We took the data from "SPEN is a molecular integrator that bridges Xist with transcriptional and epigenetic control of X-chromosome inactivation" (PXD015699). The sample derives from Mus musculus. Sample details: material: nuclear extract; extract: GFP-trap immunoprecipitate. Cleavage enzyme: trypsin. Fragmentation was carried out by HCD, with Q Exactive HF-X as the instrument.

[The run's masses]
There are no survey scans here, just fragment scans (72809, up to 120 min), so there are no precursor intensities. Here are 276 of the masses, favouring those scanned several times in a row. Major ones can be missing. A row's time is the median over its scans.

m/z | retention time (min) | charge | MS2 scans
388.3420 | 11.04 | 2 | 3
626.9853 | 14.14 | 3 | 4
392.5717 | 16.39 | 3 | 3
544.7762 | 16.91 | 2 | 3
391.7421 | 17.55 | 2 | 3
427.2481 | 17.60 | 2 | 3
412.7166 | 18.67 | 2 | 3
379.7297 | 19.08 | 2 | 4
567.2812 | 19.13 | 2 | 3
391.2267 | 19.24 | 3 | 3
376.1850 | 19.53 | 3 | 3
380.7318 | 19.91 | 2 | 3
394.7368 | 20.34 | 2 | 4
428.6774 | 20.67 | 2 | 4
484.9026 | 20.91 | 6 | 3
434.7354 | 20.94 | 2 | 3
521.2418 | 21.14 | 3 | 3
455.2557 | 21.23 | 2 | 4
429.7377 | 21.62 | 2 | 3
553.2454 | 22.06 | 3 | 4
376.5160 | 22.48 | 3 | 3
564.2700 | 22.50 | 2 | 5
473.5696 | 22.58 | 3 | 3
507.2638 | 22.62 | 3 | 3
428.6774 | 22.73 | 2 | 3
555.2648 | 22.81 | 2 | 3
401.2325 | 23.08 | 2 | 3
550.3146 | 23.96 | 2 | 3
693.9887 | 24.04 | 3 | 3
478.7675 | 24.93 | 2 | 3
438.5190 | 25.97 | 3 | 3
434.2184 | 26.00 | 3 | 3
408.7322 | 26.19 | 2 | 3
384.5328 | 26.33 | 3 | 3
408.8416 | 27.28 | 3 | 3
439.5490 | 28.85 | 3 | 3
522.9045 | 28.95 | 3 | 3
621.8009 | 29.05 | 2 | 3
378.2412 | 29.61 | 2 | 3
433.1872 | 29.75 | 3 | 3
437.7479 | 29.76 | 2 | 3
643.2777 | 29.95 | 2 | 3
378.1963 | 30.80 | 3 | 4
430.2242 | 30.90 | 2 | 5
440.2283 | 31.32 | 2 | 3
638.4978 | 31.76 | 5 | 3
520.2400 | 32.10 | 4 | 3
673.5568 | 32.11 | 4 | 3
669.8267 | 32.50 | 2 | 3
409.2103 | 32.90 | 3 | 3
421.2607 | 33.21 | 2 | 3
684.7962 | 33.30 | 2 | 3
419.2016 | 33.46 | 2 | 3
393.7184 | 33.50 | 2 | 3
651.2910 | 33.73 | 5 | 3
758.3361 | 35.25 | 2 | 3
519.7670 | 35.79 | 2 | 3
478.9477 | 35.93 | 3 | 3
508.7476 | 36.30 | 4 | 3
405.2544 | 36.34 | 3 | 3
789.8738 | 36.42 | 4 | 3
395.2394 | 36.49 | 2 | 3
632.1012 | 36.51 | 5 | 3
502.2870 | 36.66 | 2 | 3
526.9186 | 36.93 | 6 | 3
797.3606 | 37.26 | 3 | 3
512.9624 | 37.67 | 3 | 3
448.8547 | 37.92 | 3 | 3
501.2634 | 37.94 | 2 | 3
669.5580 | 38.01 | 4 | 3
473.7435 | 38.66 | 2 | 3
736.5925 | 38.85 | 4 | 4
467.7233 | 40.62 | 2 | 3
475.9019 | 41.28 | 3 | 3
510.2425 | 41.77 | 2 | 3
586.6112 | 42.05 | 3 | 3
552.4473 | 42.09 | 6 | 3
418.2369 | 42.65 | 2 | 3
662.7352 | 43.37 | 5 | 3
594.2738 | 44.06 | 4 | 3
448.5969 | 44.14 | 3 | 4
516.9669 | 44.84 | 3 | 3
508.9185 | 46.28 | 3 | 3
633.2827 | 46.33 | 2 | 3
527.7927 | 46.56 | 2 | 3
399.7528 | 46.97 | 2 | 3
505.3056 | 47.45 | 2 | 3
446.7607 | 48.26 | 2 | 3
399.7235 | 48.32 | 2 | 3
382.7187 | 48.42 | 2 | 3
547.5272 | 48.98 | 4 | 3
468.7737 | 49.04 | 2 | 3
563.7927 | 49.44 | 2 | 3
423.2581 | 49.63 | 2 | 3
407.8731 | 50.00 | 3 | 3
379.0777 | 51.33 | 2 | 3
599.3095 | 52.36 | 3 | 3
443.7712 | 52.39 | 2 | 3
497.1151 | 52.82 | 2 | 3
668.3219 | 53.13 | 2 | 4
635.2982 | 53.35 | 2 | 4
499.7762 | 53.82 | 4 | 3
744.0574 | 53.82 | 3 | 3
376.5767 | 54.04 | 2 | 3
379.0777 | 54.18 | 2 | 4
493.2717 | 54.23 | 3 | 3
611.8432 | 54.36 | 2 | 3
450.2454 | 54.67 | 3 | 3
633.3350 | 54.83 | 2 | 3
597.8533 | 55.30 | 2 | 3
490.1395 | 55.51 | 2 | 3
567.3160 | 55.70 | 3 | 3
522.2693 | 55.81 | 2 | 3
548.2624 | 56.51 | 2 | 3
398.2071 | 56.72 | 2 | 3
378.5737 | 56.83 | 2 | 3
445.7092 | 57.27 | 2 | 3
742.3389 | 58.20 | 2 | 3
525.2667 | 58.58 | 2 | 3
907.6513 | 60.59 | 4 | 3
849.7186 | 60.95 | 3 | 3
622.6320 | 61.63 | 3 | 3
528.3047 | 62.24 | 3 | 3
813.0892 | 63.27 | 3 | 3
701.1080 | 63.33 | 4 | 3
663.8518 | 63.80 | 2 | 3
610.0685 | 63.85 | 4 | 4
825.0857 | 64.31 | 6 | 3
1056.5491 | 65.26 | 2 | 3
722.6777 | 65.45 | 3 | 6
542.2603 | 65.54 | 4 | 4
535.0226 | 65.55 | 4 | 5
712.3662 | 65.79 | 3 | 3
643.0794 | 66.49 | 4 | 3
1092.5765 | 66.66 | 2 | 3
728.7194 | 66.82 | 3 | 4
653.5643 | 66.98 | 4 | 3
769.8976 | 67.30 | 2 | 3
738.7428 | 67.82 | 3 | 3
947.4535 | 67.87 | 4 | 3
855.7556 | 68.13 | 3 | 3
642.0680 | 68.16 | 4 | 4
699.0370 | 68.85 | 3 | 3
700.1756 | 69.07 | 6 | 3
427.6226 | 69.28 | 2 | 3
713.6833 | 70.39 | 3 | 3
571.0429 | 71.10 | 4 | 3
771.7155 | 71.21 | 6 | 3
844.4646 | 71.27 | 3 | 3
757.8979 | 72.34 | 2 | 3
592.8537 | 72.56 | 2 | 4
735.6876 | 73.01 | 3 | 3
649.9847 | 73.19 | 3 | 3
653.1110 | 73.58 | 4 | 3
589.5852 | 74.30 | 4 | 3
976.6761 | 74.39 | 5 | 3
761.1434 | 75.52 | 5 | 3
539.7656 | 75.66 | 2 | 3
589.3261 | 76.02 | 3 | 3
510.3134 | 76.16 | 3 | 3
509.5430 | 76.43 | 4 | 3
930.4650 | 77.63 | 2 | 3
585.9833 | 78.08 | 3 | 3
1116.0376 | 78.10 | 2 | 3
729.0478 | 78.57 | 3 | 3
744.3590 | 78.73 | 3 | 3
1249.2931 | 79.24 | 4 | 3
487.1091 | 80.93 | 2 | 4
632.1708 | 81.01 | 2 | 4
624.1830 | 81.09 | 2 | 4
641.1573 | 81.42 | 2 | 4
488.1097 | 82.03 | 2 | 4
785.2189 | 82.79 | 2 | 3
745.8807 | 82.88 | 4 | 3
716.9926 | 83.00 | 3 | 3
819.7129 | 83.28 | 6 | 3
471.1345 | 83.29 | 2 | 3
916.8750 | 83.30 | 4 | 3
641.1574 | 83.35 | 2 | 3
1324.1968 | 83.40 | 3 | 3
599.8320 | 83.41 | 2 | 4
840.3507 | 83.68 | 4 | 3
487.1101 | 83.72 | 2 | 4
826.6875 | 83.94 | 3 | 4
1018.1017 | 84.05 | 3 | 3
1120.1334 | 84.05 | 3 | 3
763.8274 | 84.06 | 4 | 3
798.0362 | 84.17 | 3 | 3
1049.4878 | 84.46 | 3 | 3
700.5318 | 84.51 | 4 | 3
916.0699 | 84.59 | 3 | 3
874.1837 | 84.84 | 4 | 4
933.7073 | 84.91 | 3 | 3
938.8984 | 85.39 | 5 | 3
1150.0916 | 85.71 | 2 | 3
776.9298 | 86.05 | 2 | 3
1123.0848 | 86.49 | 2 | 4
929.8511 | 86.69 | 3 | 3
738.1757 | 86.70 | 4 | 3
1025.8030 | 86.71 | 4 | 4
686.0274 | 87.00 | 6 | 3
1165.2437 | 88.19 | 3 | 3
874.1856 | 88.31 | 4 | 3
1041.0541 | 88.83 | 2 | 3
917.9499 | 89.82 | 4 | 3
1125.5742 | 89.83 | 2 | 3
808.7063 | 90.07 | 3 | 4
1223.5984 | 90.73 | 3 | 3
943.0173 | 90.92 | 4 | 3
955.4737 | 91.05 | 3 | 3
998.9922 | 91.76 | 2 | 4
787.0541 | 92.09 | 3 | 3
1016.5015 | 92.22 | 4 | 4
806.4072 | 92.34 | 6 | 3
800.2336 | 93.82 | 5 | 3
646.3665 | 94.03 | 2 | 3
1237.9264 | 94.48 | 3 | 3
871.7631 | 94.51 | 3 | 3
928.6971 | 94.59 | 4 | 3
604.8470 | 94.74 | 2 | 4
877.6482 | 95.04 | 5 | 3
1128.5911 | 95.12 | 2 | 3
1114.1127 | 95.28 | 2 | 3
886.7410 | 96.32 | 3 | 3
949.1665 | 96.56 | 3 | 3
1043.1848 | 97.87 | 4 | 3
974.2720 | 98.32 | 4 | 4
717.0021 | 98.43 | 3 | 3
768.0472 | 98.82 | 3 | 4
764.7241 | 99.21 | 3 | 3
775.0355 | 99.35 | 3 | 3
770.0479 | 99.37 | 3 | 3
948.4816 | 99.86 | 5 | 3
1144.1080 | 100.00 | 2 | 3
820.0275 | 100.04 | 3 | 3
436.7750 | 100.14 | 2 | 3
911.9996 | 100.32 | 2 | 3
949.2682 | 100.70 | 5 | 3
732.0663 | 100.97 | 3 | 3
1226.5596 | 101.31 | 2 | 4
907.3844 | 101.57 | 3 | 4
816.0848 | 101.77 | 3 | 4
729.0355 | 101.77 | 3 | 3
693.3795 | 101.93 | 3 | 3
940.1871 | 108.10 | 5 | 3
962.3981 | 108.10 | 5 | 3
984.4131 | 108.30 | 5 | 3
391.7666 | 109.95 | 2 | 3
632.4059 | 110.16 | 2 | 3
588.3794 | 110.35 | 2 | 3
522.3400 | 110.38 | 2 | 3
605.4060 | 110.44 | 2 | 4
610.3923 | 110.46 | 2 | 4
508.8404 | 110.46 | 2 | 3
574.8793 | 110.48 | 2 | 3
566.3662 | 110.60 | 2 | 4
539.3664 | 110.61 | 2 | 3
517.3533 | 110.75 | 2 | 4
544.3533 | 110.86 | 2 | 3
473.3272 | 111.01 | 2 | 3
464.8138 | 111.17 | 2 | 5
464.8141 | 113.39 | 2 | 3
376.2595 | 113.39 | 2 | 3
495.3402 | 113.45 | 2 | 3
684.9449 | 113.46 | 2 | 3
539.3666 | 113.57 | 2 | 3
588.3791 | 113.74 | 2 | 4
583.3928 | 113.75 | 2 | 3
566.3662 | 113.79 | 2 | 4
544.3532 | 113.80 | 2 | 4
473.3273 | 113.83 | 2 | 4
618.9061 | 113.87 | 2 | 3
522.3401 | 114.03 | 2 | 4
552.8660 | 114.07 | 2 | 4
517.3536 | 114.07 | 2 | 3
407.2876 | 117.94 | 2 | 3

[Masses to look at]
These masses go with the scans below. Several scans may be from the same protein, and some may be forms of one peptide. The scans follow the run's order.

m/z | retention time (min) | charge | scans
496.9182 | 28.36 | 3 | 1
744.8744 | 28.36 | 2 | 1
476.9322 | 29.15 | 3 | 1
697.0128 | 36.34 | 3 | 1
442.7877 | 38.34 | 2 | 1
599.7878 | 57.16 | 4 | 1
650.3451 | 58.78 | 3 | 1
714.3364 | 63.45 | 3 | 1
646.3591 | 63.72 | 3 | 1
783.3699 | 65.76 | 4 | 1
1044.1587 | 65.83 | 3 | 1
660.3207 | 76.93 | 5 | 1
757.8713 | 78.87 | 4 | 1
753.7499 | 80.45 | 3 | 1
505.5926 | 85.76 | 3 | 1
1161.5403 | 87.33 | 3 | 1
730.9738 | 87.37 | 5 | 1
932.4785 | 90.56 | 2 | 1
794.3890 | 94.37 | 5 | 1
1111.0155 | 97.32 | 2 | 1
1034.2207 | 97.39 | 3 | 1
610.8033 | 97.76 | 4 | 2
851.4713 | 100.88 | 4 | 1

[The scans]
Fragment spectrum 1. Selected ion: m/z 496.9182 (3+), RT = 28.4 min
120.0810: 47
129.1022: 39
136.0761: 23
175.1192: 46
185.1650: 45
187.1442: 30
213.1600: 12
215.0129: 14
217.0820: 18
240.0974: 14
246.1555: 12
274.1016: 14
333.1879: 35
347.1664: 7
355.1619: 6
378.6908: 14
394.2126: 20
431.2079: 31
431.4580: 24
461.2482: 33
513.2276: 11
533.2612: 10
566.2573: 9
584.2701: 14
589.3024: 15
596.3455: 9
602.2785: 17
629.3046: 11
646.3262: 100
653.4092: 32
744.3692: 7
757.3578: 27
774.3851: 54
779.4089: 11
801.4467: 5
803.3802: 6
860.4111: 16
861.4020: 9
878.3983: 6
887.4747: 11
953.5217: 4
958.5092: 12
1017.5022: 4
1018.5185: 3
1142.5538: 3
Likeliest peptide: ASSEGVAIQGQQGTR
Est. probability: 99%
Protein: MKIAA0225 protein (Nup205, Q6ZQG1)
Interpreted peaks: 175.12: y1+ | 217.08: int(SE) | 274.10: int(SEG) | 333.19: y3+ | 378.69: y7-H2O++ | 461.25: y4+ | 513.23: b6-H2O+ | 584.27: b7-H2O+ | 589.30: y5+ | 602.28: b7+ | 629.30: y6-NH3+ | 646.33: y6+ | 757.36: y7-NH3+ | 774.39: y7+ | 887.47: y8+ | 958.51: y9+

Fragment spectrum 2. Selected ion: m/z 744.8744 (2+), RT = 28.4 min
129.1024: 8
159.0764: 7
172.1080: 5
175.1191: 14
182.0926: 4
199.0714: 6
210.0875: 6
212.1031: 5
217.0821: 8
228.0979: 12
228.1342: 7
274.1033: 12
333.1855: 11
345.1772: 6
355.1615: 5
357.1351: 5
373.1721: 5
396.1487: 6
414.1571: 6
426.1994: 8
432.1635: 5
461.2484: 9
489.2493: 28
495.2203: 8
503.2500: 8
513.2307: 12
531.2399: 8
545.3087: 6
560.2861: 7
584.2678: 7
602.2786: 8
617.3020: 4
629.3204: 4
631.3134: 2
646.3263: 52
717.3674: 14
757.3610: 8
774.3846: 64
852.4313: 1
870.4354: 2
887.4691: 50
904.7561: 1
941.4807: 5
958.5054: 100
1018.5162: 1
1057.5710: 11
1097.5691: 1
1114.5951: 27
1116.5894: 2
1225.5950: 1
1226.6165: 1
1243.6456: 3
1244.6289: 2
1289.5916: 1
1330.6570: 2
The same neutral mass as scan 1, at another charge and at about the same time. The peaks in common include scan 1's b7+, y1+, y3+, y4+, y6+, y7+, y8+ and y9+.
Likeliest peptide: ASSEGVAIQGQQGTR
Est. probability: 99%
Protein: MKIAA0225 protein (Nup205, Q6ZQG1)
Interpreted peaks: 159.08: b2+ | 175.12: y1+ | 199.07: int(SE-H2O) | 217.08: int(SE) | 228.10: b3-H2O+ | 228.13: int(GVA) | 274.10: int(SEG) | 333.19: y3+ | 373.17: int(SEGV) | 414.16: b5-H2O+ | 461.25: y4+ | 513.23: b6-H2O+ | 531.24: b6+ | 584.27: b7-H2O+ | 602.28: b7+ | 646.33: y6+ | 757.36: y7-NH3+ | 774.38: y7+ | 870.44: y8-NH3+ | 887.47: y8+ | 941.48: y9-NH3+ | 958.51: y9+ | 1057.57: y10+ | 1097.57: y11-NH3+ | 1114.60: y11+ | 1226.62: y12-NH3+ | 1243.65: y12+

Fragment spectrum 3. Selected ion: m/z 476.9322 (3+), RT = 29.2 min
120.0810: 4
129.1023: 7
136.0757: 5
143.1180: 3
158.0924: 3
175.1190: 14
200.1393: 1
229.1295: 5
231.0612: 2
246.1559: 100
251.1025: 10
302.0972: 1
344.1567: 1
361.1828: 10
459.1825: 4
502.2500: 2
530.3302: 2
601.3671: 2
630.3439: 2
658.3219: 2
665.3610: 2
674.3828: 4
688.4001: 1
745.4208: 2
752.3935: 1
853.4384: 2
Likeliest peptide: VAKEQQGSAELLR
Est. probability: 99%
Protein: MKIAA0225 protein (Nup205, Q6ZQG1)
Interpreted peaks: 143.12: a2+ | 158.09: y1-NH3+ | 175.12: y1+ | 530.33: y4+ | 601.37: y5+ | 665.36: y12++ | 688.40: y6+ | 745.42: y7+

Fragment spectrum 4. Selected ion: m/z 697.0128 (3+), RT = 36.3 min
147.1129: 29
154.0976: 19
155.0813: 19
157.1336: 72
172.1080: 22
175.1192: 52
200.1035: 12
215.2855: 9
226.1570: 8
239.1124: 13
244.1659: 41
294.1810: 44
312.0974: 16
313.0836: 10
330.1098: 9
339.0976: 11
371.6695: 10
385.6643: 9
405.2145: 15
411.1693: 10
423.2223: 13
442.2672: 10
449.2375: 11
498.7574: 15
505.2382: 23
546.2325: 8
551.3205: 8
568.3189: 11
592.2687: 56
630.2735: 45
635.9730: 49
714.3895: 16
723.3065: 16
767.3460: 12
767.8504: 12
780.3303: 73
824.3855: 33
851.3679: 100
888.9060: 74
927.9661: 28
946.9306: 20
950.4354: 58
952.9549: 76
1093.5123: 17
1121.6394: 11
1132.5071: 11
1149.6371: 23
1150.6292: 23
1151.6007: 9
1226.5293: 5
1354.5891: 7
Likeliest peptide: ALKEGREPDYSEYKEFK
Est. probability: 99%
Protein: SURP and G-patch domain-containing protein 1 (Sugp1, Q8CH02)
Interpreted peaks: 147.11: y1+ | 157.13: a2+ | 294.18: y2+ | 405.21: y3-H2O+ | 423.22: y3+ | 442.27: b4+ | 498.76: b9++ | 551.32: y4+ | 714.39: y5+ | 824.39: y13++ | 888.91: y14++ | 952.95: y15++ | 1093.51: y8+

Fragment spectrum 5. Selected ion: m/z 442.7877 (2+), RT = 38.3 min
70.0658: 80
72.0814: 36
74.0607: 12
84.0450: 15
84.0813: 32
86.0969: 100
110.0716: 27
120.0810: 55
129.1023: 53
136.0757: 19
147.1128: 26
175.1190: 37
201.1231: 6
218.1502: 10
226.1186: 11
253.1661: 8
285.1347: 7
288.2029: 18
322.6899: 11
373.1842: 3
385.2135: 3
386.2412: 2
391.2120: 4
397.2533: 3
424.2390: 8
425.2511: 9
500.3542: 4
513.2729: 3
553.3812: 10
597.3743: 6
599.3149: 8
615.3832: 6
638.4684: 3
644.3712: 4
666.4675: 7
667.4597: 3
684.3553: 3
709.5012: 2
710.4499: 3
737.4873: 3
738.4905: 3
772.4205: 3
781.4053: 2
Likeliest peptide: LRDLVLR
Est. probability: 80%
Competing matches: LRDLVIR, 15%
Protein: Integrator complex subunit 9 (Ints9, Q8K114) (or a close relative)
Interpreted peaks for the first candidate: 72.08: imm V | 86.10: imm L/I | 175.12: y1+ | 253.17: b2-NH3+ | 288.20: y2+ | 385.21: b3+ | 386.24: y6++ | 500.35: y4+ | 597.37: b5+ | 615.38: y5+ | 710.45: b6+

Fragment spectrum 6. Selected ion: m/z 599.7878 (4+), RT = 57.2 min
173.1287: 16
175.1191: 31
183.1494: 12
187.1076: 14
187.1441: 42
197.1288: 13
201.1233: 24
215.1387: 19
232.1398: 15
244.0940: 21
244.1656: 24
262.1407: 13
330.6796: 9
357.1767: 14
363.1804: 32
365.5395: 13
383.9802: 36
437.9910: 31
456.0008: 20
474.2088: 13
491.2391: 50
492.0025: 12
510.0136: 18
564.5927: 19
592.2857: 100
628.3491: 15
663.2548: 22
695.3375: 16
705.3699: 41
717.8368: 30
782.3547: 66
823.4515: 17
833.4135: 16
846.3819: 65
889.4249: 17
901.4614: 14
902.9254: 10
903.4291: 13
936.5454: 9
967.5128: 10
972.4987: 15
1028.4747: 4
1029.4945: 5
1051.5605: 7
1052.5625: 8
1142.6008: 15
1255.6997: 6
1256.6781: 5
Likeliest peptide: RMEMDKTREWAEQLTQMGR
Est. probability: 99%
Protein: SURP and G-patch domain-containing protein 1 (Sugp1, Q8CH02)
Interpreted peaks: 175.12: y1+ | 187.14: int(LT-CO) | 197.13: int(LT-H2O) | 215.14: int(LT) | 232.14: y2+ | 363.18: y3+ | 474.21: y4-NH3+ | 491.24: y4+ | 564.59: b13+++ | 592.29: y5+ | 663.25: b5+ | 705.37: y6+ | 717.84: b11++ | 782.35: b12++ | 846.38: b13++ | 902.93: b14++ | 903.43: b14++ isotope

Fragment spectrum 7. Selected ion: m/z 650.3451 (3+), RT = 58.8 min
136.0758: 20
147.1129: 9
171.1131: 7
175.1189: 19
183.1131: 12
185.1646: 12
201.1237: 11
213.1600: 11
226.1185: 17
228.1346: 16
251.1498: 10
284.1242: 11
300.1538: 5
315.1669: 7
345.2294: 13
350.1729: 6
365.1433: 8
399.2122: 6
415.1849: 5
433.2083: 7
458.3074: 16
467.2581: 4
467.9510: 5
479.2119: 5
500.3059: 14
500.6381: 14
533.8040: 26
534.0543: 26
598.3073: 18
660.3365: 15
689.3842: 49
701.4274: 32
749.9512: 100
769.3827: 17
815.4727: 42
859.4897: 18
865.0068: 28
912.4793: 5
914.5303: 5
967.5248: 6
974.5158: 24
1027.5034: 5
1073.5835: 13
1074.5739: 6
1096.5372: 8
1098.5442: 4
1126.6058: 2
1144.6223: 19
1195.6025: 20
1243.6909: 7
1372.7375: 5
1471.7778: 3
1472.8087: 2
Likeliest peptide: INSYVEVAVDGLPSETKK
Est. probability: 99%
Protein: NEDD4-like E3 ubiquitin-protein ligase WWP2 (Wwp2, Q9DBH0)
Interpreted peaks: 136.08: imm Y | 147.11: y1+ | 228.13: b2+ | 300.15: int(EVA) | 315.17: b3+ | 350.17: int(SYV) | 365.14: int(NSY) | 415.18: int(PSET) | 479.21: int(SYVE) | 689.38: y6+ | 859.49: y8+ | 974.52: y9+ | 1073.58: y10+ | 1126.61: y11-H2O+ | 1144.62: y11+ | 1243.69: y12+ | 1372.74: y13+

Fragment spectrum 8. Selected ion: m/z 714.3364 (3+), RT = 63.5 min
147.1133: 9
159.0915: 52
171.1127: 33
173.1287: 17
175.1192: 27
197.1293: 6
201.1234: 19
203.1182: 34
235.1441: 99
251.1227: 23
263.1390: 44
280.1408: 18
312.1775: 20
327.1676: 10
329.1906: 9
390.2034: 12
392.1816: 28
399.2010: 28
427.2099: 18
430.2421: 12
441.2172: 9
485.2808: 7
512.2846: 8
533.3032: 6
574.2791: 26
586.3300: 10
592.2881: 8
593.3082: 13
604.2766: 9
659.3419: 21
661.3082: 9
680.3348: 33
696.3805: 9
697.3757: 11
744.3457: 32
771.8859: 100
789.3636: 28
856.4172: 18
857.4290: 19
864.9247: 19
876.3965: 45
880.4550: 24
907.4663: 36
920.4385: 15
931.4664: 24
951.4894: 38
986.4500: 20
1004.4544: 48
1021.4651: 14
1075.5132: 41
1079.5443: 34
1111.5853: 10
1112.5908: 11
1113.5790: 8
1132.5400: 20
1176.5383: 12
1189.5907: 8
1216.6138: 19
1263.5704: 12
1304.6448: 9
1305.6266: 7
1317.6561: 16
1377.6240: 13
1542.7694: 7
Likeliest peptide: VAMEDYKDNPAFTFLHDK
Est. probability: 90%
Protein: SURP and G-patch domain-containing protein 1 (Sugp1, Q8CH02)
Interpreted peaks: 147.11: y1+ | 171.11: b2+ | 399.20: y3+ | 512.28: y4+ | 659.34: y5+ | 907.47: y7+ | 920.44: y15++ | 1021.47: y17++ | 1189.59: y10+ | 1304.64: y11+

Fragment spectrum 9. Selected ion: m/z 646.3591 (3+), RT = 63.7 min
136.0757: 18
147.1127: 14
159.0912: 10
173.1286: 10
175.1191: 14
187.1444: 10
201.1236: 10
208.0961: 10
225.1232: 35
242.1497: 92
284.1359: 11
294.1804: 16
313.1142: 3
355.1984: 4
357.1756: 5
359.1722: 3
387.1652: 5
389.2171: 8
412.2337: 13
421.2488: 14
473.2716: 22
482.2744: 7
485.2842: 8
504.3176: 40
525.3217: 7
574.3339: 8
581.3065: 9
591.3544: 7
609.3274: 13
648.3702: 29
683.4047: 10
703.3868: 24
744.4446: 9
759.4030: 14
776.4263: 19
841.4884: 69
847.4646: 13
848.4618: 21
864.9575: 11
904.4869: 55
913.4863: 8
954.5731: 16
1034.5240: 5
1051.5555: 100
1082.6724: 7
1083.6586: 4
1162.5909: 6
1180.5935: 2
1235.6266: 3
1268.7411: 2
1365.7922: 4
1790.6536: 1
Likeliest peptide: LQDSQPWKLPGLQATVR
Est. probability: 99%
Protein: MKIAA0225 protein (Nup205, Q6ZQG1)
Interpreted peaks: 159.09: imm W | 175.12: y1+ | 225.12: b2-NH3+ | 242.15: b2+ | 357.18: b3+ | 412.23: int(PWK) | 421.25: y8++ | 525.32: int(PWKL) | 574.33: y5+ | 683.40: y12++ | 744.44: y7+ | 841.49: y8+ | 848.46: y15++ | 954.57: y9+ | 1082.67: y10+ | 1268.74: y11+ | 1365.79: y12+

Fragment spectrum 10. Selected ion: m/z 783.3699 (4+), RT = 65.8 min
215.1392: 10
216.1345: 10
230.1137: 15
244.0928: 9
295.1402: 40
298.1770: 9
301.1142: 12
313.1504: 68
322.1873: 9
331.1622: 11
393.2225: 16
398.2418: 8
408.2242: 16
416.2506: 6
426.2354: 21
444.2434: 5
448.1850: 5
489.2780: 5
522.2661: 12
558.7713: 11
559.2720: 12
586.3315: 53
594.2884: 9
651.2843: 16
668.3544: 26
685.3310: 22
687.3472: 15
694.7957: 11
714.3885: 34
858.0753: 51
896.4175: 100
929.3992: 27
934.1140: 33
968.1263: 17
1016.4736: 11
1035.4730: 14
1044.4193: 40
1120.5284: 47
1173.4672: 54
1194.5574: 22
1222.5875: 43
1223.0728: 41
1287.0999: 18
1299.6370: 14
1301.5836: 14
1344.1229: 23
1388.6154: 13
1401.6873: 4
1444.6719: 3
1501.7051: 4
Likeliest peptide: GATTIDGAGFGIDRPAELSKEDDEYEAFR
Est. probability: 99%
Protein: SURP and G-patch domain-containing protein 1 (Sugp1, Q8CH02)
Interpreted peaks: 215.14: int(TI) | 216.13: int(SK) | 230.11: b3+ | 244.09: int(DGA) | 301.11: int(DGAG) | 313.15: b4-H2O+ | 322.19: y2+ | 331.16: b4+ | 393.22: y3+ | 416.25: a5+ | 426.24: b5-H2O+ | 444.24: b5+ | 522.27: y4+ | 559.27: b6+ | 651.28: y10++ | 685.33: y5+ | 694.80: y11++ | 858.08: y23+++ | 896.42: y24+++ | 929.40: y7+ | 934.11: y25+++ | 1035.47: y17++ | 1044.42: y8+ | 1120.53: y19++ | 1173.47: y9+ | 1222.59: y21++ | 1301.58: y10+ | 1344.12: y24++ | 1388.62: y11+ | 1501.71: y12+

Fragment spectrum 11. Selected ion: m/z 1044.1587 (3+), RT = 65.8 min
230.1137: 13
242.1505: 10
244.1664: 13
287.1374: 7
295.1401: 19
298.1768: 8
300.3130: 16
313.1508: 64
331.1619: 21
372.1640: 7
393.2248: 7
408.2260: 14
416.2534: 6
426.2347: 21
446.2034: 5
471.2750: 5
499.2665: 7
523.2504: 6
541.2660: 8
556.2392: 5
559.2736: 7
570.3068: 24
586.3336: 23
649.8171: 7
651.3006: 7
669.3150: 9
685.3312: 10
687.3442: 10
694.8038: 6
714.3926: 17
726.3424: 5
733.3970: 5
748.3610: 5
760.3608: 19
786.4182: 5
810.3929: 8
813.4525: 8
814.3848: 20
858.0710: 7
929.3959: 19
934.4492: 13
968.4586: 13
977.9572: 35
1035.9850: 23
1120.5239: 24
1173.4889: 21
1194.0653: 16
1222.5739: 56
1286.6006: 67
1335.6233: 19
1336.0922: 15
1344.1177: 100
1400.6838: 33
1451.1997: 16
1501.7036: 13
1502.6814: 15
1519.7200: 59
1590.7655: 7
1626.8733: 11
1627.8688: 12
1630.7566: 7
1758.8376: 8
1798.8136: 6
Same neutral mass as scan 10, in a different charge state and at about the same time. Shared peaks include scan 10's y3+, y5+, y7+, y11++, y12+, y19++, y21++ and y24++.
Likeliest peptide: GATTIDGAGFGIDRPAELSKEDDEYEAFR
Est. probability: 99%
Protein: SURP and G-patch domain-containing protein 1 (Sugp1, Q8CH02)
Interpreted peaks: 230.11: b3+ | 313.15: b4-H2O+ | 331.16: b4+ | 393.22: y3+ | 426.23: b5-H2O+ | 541.27: b6-H2O+ | 559.27: b6+ | 669.32: b8-H2O+ | 685.33: y5+ | 694.80: y11++ | 726.34: b9-H2O+ | 814.38: y6+ | 929.40: y7+ | 977.96: y16++ | 1120.52: y19++ | 1194.07: y20++ | 1222.57: y21++ | 1286.60: y23++ | 1344.12: y24++ | 1451.20: y26++ | 1501.70: y12+ | 1798.81: y15+

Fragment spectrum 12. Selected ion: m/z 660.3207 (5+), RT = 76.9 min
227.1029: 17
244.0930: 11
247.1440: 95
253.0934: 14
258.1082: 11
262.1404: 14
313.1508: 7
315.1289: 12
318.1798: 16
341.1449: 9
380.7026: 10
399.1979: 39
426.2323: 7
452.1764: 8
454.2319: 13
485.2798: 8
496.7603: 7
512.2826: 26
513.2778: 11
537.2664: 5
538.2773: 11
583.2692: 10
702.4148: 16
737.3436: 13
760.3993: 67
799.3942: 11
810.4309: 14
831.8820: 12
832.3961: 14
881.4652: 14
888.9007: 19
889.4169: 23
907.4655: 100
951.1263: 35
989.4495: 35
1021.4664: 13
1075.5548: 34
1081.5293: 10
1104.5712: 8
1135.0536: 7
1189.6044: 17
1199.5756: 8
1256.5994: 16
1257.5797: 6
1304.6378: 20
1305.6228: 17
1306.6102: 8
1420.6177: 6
Against scan 8, this peptide measures about 1156.58 Da heavier. Recurring here: that scan's y3+, y4+, y7+, y10+, y11+ and y17++.
Likeliest peptide: FVAEGGPELEKVAMEDYKDNPAFTFLHDK
Est. probability: 99%
Protein: SURP and G-patch domain-containing protein 1 (Sugp1, Q8CH02)
Interpreted peaks: 227.10: int(PE) | 244.09: int(EGG) | 247.14: b2+ | 253.09: int(HD) | 258.11: int(AEG) | 262.14: y2+ | 315.13: int(AEGG) | 318.18: b3+ | 341.14: int(EGGP) | 380.70: y6++ | 399.20: y3+ | 454.23: y7++ | 512.28: y4+ | 538.28: y9++ | 760.40: y6+ | 907.47: y7+ | 951.13: y25+++ | 1021.47: y17++ | 1075.55: y9+ | 1135.05: y19++ | 1189.60: y10+ | 1199.58: y20++ | 1304.64: y11+

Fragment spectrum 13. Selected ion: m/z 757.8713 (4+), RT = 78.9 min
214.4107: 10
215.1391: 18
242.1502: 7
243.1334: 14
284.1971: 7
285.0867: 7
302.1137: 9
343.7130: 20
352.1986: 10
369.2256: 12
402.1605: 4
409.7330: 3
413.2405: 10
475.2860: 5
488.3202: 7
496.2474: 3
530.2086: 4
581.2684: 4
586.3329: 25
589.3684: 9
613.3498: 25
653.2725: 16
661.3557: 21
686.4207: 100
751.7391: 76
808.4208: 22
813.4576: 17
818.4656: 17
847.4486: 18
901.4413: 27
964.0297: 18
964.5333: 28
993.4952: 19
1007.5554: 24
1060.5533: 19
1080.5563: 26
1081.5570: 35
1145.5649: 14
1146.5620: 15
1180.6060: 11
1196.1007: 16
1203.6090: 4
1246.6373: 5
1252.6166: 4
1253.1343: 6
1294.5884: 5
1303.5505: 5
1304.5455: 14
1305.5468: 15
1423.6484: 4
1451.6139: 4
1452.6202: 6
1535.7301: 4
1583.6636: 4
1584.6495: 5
Likeliest peptide: SGLSQVNQHDIDQLQSDAVNAFGESLQK
Est. probability: 60%
Competing matches: another sequence or form, 40%
Protein: MKIAA0225 protein (Nup205, Q6ZQG1), if the peptide is right
Interpreted peaks: 475.29: y4+ | 661.36: y6+ | 808.42: y7+ | 993.50: y9+ | 1146.56: y11-NH3+ | 1294.59: b12+ | 1535.73: b14+

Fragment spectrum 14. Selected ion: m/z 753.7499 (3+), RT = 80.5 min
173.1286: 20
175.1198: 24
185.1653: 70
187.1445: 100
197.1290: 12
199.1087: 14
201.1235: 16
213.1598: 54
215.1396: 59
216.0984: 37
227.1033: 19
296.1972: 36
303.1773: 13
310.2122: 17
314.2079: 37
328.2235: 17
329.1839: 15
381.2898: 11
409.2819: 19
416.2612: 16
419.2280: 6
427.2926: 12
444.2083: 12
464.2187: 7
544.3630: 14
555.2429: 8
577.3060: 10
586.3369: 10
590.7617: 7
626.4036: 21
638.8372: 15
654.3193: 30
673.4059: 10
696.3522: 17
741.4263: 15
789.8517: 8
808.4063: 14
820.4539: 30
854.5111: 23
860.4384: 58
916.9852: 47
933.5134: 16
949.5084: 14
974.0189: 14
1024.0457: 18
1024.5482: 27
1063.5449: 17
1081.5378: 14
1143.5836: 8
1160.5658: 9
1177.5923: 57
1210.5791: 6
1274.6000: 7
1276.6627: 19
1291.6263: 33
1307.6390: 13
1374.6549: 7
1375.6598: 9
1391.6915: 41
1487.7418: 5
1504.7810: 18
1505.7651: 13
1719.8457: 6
Likeliest peptide: VLTLLSQIDVNNEFEKLQR
Est. probability: 99%
Protein: MKIAA0225 protein (Nup205, Q6ZQG1)
Interpreted peaks: 173.13: int(LS-CO) | 175.12: y1+ | 185.17: a2+ | 201.12: int(LS) | 213.16: b2+ | 216.10: int(SQ) | 296.20: b3-H2O+ | 303.18: y2+ | 310.21: int(LTL-H2O) | 314.21: b3+ | 328.22: int(LTL) | 409.28: b4-H2O+ | 416.26: y3+ | 427.29: b4+ | 544.36: y4+ | 638.84: y10++ | 673.41: y5+ | 696.35: y11++ | 808.41: y13-NH3++ | 860.44: y14++ | 916.99: y15++ | 949.51: y7+ | 1024.05: y17++ | 1024.55: y17++ isotope | 1063.54: y8+ | 1160.57: y9-NH3+ | 1177.59: y9+ | 1276.66: y10+ | 1374.65: y11-NH3+ | 1375.66: y11-NH3+ isotope | 1391.69: y11+ | 1487.74: y12-NH3+ | 1504.78: y12+ | 1719.85: y14+
Probably co-isolated: TLNDELEIIEGMK/2 at m/z 752.88, with 215.14: b2+ | 329.18: b3+ | 444.21: b4+ | 464.22: y4+ | 577.31: y5+

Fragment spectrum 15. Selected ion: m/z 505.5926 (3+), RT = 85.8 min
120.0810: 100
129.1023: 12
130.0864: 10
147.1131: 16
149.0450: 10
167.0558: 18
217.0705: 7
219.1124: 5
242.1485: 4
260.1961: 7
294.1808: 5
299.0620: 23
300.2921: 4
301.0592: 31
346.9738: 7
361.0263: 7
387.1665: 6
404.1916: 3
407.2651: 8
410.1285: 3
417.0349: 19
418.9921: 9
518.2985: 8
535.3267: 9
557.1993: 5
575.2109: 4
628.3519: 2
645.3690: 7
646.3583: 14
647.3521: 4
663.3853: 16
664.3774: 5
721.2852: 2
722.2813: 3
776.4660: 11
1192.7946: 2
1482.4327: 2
Likeliest peptide: FANDGSFLQQFLK
Est. probability: 99%
Protein: SURP and G-patch domain-containing protein 1 (Sugp1, Q8CH02)
Interpreted peaks: 120.08: imm F | 129.10: y1-H2O+ | 130.09: y1-NH3+ | 147.11: y1+ | 219.11: b2+ | 242.15: int(LQ) | 260.20: y2+ | 404.19: int(QQF) | 407.27: y3+ | 518.30: y4-NH3+ | 535.33: y4+ | 575.21: b6-NH3+ | 646.36: y5-NH3+ | 663.39: y5+ | 721.29: b7-H2O+ | 722.28: b7-NH3+ | 776.47: y6+

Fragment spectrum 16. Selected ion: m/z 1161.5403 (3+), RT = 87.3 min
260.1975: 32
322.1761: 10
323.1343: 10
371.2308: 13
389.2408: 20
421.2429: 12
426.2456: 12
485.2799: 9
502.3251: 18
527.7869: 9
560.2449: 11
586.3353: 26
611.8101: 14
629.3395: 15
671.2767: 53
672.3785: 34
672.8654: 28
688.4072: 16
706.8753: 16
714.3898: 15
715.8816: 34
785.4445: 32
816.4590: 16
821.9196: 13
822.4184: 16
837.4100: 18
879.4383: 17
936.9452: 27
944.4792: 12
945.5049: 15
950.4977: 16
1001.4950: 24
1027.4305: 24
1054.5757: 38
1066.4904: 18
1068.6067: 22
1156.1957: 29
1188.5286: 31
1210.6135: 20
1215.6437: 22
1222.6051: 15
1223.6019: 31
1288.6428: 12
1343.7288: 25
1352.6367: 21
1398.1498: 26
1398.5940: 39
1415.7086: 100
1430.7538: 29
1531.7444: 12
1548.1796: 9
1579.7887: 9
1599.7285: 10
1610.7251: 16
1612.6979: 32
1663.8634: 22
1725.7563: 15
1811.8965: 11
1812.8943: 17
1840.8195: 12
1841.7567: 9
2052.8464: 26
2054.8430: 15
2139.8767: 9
Likeliest peptide: [Gln->pyro-Glu]-QLPVAHRPSVFQSPDDDEEEDYEQWLEIK
Est. probability: 99%
Protein: SURP and G-patch domain-containing protein 1 (Sugp1, Q8CH02)
Interpreted peaks: 260.20: y2+ | 322.18: b3+ | 371.23: y3-H2O+ | 389.24: y3+ | 421.24: b4+ | 502.33: y4+ | 629.34: b6+ | 688.41: y5+ | 706.88: b13-H2O++ | 715.88: b13++ | 785.44: b7+ | 816.46: y6+ | 821.92: b15++ | 822.42: b15++ isotope | 879.44: b16++ | 936.95: b17++ | 945.50: y7+ | 1068.61: b10+ | 1215.64: b11+ | 1223.60: y9+ | 1343.73: b12+ | 1352.64: y10+ | 1430.75: b13+ | 1610.73: y12+ | 1725.76: y13+ | 2052.85: y16+ | 2139.88: y17+

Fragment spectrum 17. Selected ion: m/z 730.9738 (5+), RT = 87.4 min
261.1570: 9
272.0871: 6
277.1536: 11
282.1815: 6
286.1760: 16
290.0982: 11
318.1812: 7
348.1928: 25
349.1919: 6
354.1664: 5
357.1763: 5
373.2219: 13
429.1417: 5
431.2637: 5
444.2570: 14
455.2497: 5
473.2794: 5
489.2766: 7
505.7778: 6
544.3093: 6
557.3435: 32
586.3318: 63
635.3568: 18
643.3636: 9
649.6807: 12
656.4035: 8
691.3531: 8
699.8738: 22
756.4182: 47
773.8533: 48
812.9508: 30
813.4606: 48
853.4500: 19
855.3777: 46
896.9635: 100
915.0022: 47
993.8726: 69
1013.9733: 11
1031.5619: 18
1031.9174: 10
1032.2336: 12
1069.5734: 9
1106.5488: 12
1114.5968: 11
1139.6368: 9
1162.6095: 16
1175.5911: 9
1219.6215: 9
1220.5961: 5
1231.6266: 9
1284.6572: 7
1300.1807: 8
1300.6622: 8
Likeliest peptide: SSLSEKGRQEDAEEYLGFILNGLHEEMLSLKK
Est. probability: 90%
Protein: Ubiquitin carboxyl-terminal hydrolase 10 (Usp10, P52479)
Interpreted peaks: 318.18: int(LGF) | 357.18: b4-H2O+ | 431.26: int(LGFI) | 489.28: y8++ | 691.35: y12-NH3++ | 699.87: y12++ | 756.42: y13++ | 773.85: b14++ | 812.95: y14++ | 855.38: b15++ | 915.00: y16++ | 1013.97: b18++ | 1114.60: y9+

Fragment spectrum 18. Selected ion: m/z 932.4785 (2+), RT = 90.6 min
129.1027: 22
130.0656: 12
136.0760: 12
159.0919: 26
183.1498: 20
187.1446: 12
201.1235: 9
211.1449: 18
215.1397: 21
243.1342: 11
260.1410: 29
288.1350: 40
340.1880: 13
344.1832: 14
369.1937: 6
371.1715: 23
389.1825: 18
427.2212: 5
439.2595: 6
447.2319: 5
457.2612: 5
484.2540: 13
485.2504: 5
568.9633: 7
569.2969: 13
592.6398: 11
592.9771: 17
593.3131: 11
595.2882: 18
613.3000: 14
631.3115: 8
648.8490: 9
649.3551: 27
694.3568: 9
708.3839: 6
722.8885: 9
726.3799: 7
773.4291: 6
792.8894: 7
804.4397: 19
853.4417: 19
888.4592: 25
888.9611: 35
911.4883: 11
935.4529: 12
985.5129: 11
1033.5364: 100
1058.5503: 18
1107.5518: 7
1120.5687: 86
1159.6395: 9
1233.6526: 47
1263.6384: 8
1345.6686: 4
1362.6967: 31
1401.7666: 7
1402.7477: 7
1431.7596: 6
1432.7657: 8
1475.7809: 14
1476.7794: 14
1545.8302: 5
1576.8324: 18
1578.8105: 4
Likeliest peptide: TWTLELSPELVSMTTR
Est. probability: 99%
Protein: MKIAA0225 protein (Nup205, Q6ZQG1)
Interpreted peaks: 159.09: imm W | 187.14: int(TL-CO) | 201.12: int(LS) | 215.14: int(TL) | 243.13: int(LE) | 260.14: a2+ | 288.14: b2+ | 340.19: int(PEL) | 344.18: int(TLE) | 371.17: b3-H2O+ | 389.18: b3+ | 427.22: int(ELSP) | 439.26: int(PELV) | 484.25: b4-H2O+ | 595.29: y5+ | 613.30: b5-H2O+ | 631.31: b5+ | 694.36: y6+ | 726.38: b6-H2O+ | 1033.54: y9+ | 1120.57: y10+ | 1233.65: y11+ | 1345.67: y12-NH3+ | 1362.70: y12+ | 1475.78: y13+ | 1476.78: y13+ isotope | 1576.83: y14+

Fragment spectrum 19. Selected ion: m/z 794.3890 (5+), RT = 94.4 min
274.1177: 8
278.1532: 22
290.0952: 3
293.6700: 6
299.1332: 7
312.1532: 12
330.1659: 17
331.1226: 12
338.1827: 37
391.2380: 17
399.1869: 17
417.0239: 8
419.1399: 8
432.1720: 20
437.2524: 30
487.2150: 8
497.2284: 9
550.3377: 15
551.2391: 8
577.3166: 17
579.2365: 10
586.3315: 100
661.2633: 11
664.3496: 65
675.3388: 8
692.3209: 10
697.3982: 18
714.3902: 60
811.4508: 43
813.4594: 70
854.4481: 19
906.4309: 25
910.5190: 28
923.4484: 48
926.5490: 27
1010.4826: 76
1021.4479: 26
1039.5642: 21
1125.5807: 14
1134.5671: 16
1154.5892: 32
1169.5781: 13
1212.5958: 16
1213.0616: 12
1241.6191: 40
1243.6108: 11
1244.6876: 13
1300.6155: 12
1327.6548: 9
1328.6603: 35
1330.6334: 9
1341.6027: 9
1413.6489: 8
Likeliest peptide: TSQDFLFSQLQHLPFSNKEHEISMLSQMSWLMK
Est. probability: 90%
Protein: MKIAA0225 protein (Nup205, Q6ZQG1)
Interpreted peaks: 278.15: y2+ | 299.13: b3-H2O+ | 312.15: int(EIS-H2O) | 330.17: int(EIS) | 331.12: int(SQD) | 391.24: y3+ | 432.17: b4+ | 497.23: y8-NH3++ | 577.32: y4+ | 579.24: b5+ | 664.35: y5+ | 692.32: b6+ | 923.45: y7+ | 1010.48: y8+

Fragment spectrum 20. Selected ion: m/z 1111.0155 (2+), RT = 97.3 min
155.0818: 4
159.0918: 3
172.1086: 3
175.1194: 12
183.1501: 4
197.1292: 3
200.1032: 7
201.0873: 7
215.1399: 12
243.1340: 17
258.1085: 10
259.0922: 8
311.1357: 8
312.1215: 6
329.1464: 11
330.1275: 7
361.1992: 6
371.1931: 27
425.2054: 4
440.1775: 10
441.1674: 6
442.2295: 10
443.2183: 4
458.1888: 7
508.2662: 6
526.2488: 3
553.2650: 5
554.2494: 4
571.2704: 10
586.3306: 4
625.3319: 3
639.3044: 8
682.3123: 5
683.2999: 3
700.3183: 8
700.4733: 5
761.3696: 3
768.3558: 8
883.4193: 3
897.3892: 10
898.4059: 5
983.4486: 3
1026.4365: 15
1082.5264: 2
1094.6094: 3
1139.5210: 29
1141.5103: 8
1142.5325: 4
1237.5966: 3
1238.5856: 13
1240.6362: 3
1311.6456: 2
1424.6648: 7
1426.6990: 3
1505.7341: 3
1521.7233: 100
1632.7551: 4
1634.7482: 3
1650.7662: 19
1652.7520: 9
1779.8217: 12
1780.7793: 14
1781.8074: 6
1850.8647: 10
Likeliest peptide: LEQAEEPWVLEEEMFWR
Est. probability: 99%
Protein: Zinc finger protein 568 (Znf568, E9PYI1)
Interpreted peaks: 159.09: imm W | 172.11: int(QA-CO) | 175.12: y1+ | 200.10: int(QA) | 201.09: int(AE) | 215.14: a2+ | 243.13: b2+ | 258.11: int(EQ) | 259.09: int(EE) | 311.14: int(EQA-H2O) | 312.12: int(AEE-H2O) | 329.15: int(EQA) | 330.13: int(AEE) | 361.20: y2+ | 371.19: b3+ | 425.21: b4-NH3+ | 442.23: b4+ | 458.19: int(EQAE) | 508.27: y3+ | 553.27: b5-H2O+ | 554.25: b5-NH3+ | 571.27: b5+ | 625.33: int(PWVLE) | 639.30: y4+ | 682.31: b6-H2O+ | 683.30: b6-NH3+ | 700.32: b6+ | 761.37: y11++ | 768.36: y5+ | 897.39: y6+ | 983.45: b8+ | 1026.44: y7+ | 1082.53: b9+ | 1139.52: y8+ | 1238.59: y9+ | 1424.66: y10+ | 1521.72: y11+ | 1632.76: y12-H2O+ | 1650.77: y12+ | 1779.82: y13+ | 1850.86: y14+

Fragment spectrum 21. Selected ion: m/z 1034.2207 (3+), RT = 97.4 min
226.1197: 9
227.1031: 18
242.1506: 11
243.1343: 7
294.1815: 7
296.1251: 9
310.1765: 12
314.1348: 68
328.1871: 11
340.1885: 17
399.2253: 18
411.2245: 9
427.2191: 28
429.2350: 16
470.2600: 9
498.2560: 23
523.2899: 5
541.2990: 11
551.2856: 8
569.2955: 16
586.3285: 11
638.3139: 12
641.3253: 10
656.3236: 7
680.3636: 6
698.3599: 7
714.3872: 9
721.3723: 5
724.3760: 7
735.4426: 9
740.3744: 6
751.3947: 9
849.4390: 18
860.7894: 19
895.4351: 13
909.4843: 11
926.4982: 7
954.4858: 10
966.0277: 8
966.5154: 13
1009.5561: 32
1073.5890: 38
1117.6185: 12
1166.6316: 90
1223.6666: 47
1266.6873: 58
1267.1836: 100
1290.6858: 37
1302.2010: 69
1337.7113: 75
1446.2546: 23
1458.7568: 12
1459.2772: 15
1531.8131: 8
Likeliest peptide: SPEIAASLWQSLEYTQILQTVRVPSQR
Est. probability: 90%
Protein: MKIAA0225 protein (Nup205, Q6ZQG1)
Interpreted peaks: 227.10: int(PE) | 242.15: int(QI) | 243.13: int(EI) | 296.13: b3-H2O+ | 314.13: b3+ | 340.19: int(PEI) | 399.23: a4+ | 411.22: int(PEIA) | 427.22: b4+ | 470.26: a5+ | 498.26: b5+ | 541.30: a6+ | 551.29: b6-H2O+ | 569.30: b6+ | 586.33: y5+ | 638.31: b7-H2O+ | 656.32: b7+ | 751.39: b8-H2O+ | 909.48: y15++ | 966.03: y16++ | 1009.56: y17++ | 1073.59: y18++ | 1166.63: y19++ | 1266.69: y21++ | 1267.18: y21++ isotope | 1302.20: y22++ | 1337.71: y23++ | 1458.76: y25++

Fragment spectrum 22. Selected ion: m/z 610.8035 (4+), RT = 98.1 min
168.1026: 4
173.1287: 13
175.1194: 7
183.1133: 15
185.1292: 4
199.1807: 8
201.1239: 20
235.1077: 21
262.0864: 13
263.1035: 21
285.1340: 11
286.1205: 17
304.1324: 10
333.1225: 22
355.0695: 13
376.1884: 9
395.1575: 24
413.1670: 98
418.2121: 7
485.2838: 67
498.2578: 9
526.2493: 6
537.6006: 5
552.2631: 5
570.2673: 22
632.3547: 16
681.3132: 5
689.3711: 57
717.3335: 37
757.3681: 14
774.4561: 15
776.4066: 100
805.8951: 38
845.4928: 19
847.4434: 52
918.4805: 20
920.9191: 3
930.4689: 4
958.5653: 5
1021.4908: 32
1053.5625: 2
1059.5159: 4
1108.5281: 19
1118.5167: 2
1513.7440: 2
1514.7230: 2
Likeliest peptide: HFIGDFLPPDELEKFMETFK
Est. probability: 90%
Protein: SURP and G-patch domain-containing protein 1 (Sugp1, Q8CH02)
Interpreted peaks: 285.13: b2+ | 537.60: y13+++ | 552.26: b5-H2O+ | 570.27: b5+ | 717.33: b6+ | 757.37: y12++ | 805.90: y13++ | 930.47: y7+ | 1059.52: y8+ | 1513.74: y12+

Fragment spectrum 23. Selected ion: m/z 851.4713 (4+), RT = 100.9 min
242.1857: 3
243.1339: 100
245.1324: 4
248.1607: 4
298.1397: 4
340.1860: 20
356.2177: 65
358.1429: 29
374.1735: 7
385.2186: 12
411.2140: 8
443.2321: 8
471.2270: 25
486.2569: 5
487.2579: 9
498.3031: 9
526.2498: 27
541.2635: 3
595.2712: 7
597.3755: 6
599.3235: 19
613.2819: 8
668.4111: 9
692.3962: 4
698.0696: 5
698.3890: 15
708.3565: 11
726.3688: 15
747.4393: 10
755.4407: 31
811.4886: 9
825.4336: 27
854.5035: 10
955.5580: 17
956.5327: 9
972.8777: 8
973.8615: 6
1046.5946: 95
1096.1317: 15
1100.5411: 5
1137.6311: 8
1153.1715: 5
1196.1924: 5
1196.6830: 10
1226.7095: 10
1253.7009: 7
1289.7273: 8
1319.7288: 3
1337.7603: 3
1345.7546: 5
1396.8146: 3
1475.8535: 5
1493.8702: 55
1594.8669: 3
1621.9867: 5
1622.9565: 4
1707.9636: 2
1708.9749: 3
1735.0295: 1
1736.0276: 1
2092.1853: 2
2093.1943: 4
Likeliest peptide: IEIMPELADSLVPMEIKPGISLATVSAVLHTK
Est. probability: 99%
Protein: Integrator complex subunit 9 (Ints9, Q8K114)
Interpreted peaks: 242.19: int(IK) | 243.13: b2+ | 245.13: int(IM) | 248.16: y2+ | 340.19: int(PEL) | 356.22: b3+ | 358.14: int(MPE) | 374.17: int(EIM) | 385.22: y3+ | 471.23: int(EIMP) | 487.26: b4+ | 498.30: y4+ | 526.25: int(PELAD) | 597.38: y5+ | 599.32: int(PMEIK) | 613.28: int(PELADS) | 668.41: y6+ | 698.07: y20+++ | 747.44: y15++ | 755.44: y7+ | 811.49: y16++ | 854.50: y8+ | 955.56: y9+ | 972.88: y28+++ | 1046.59: y20++ | 1096.13: y21++ | 1196.19: y23++ | 1226.71: y12+ | 1253.70: y24++ | 1345.75: y26++ | 1396.81: y14+ | 1475.85: y15-H2O+ | 1493.87: y15+ | 2092.19: y20+ | 2093.19: y20+ isotope

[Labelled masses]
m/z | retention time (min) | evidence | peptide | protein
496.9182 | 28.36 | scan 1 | ASSEGVAIQGQQGTR | Nup205
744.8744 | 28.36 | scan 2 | ASSEGVAIQGQQGTR | Nup205
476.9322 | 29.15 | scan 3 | VAKEQQGSAELLR | Nup205
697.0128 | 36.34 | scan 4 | ALKEGREPDYSEYKEFK | Sugp1
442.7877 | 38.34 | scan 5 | LRDLVLR (I or L uncertain) | Ints9 (or a close relative)
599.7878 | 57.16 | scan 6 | RMEMDKTREWAEQLTQMGR | Sugp1
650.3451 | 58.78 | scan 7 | INSYVEVAVDGLPSETKK | Wwp2
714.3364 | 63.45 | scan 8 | VAMEDYKDNPAFTFLHDK | Sugp1
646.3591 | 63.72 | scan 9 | LQDSQPWKLPGLQATVR | Nup205
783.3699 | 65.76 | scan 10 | GATTIDGAGFGIDRPAELSKEDDEYEAFR | Sugp1
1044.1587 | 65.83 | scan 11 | GATTIDGAGFGIDRPAELSKEDDEYEAFR | Sugp1
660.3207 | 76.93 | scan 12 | FVAEGGPELEKVAMEDYKDNPAFTFLHDK | Sugp1
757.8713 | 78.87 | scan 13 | SGLSQVNQHDIDQLQSDAVNAFGESLQK (uncertain) | Nup205, if the peptide is right
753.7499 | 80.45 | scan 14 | VLTLLSQIDVNNEFEKLQR | Nup205
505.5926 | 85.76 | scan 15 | FANDGSFLQQFLK | Sugp1
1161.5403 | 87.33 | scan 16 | [Gln->pyro-Glu]-QLPVAHRPSVFQSPDDDEEEDYEQWLEIK | Sugp1
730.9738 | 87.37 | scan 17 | SSLSEKGRQEDAEEYLGFILNGLHEEMLSLKK | Usp10
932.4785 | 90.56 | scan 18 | TWTLELSPELVSMTTR | Nup205
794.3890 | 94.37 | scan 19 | TSQDFLFSQLQHLPFSNKEHEISMLSQMSWLMK | Nup205
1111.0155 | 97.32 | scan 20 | LEQAEEPWVLEEEMFWR | Znf568
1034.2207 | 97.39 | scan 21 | SPEIAASLWQSLEYTQILQTVRVPSQR | Nup205
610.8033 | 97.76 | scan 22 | HFIGDFLPPDELEKFMETFK | Sugp1
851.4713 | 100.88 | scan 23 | IEIMPELADSLVPMEIKPGISLATVSAVLHTK | Ints9

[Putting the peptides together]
- Scans 1, 2, 3, 9, 14, 18, 19 and 21: 7 peptides of MKIAA0225 protein (Nup205, Q6ZQG1). These scans cover residues 129-143, 216-231, 245-263, 373-389, 715-741, 1145-1177 and 1622-1634 of its 2067 residues. Scan 13 may belong here too.
- Scans 4, 6, 8, 10, 11, 12, 15, 16 and 22: 8 peptides of SURP and G-patch domain-containing protein 1 (Sugp1, Q8CH02). These scans cover residues 82-94, 147-175, 194-222, 500-518, 521-557 and 593-621 of its 643 residues.
- Scans 5 and 23: 2 peptides of Integrator complex subunit 9 (Ints9, Q8K114). These scans cover residues 516-547 and 647-653 of its 658 residues. 1 of the peptides could also come from a close relative.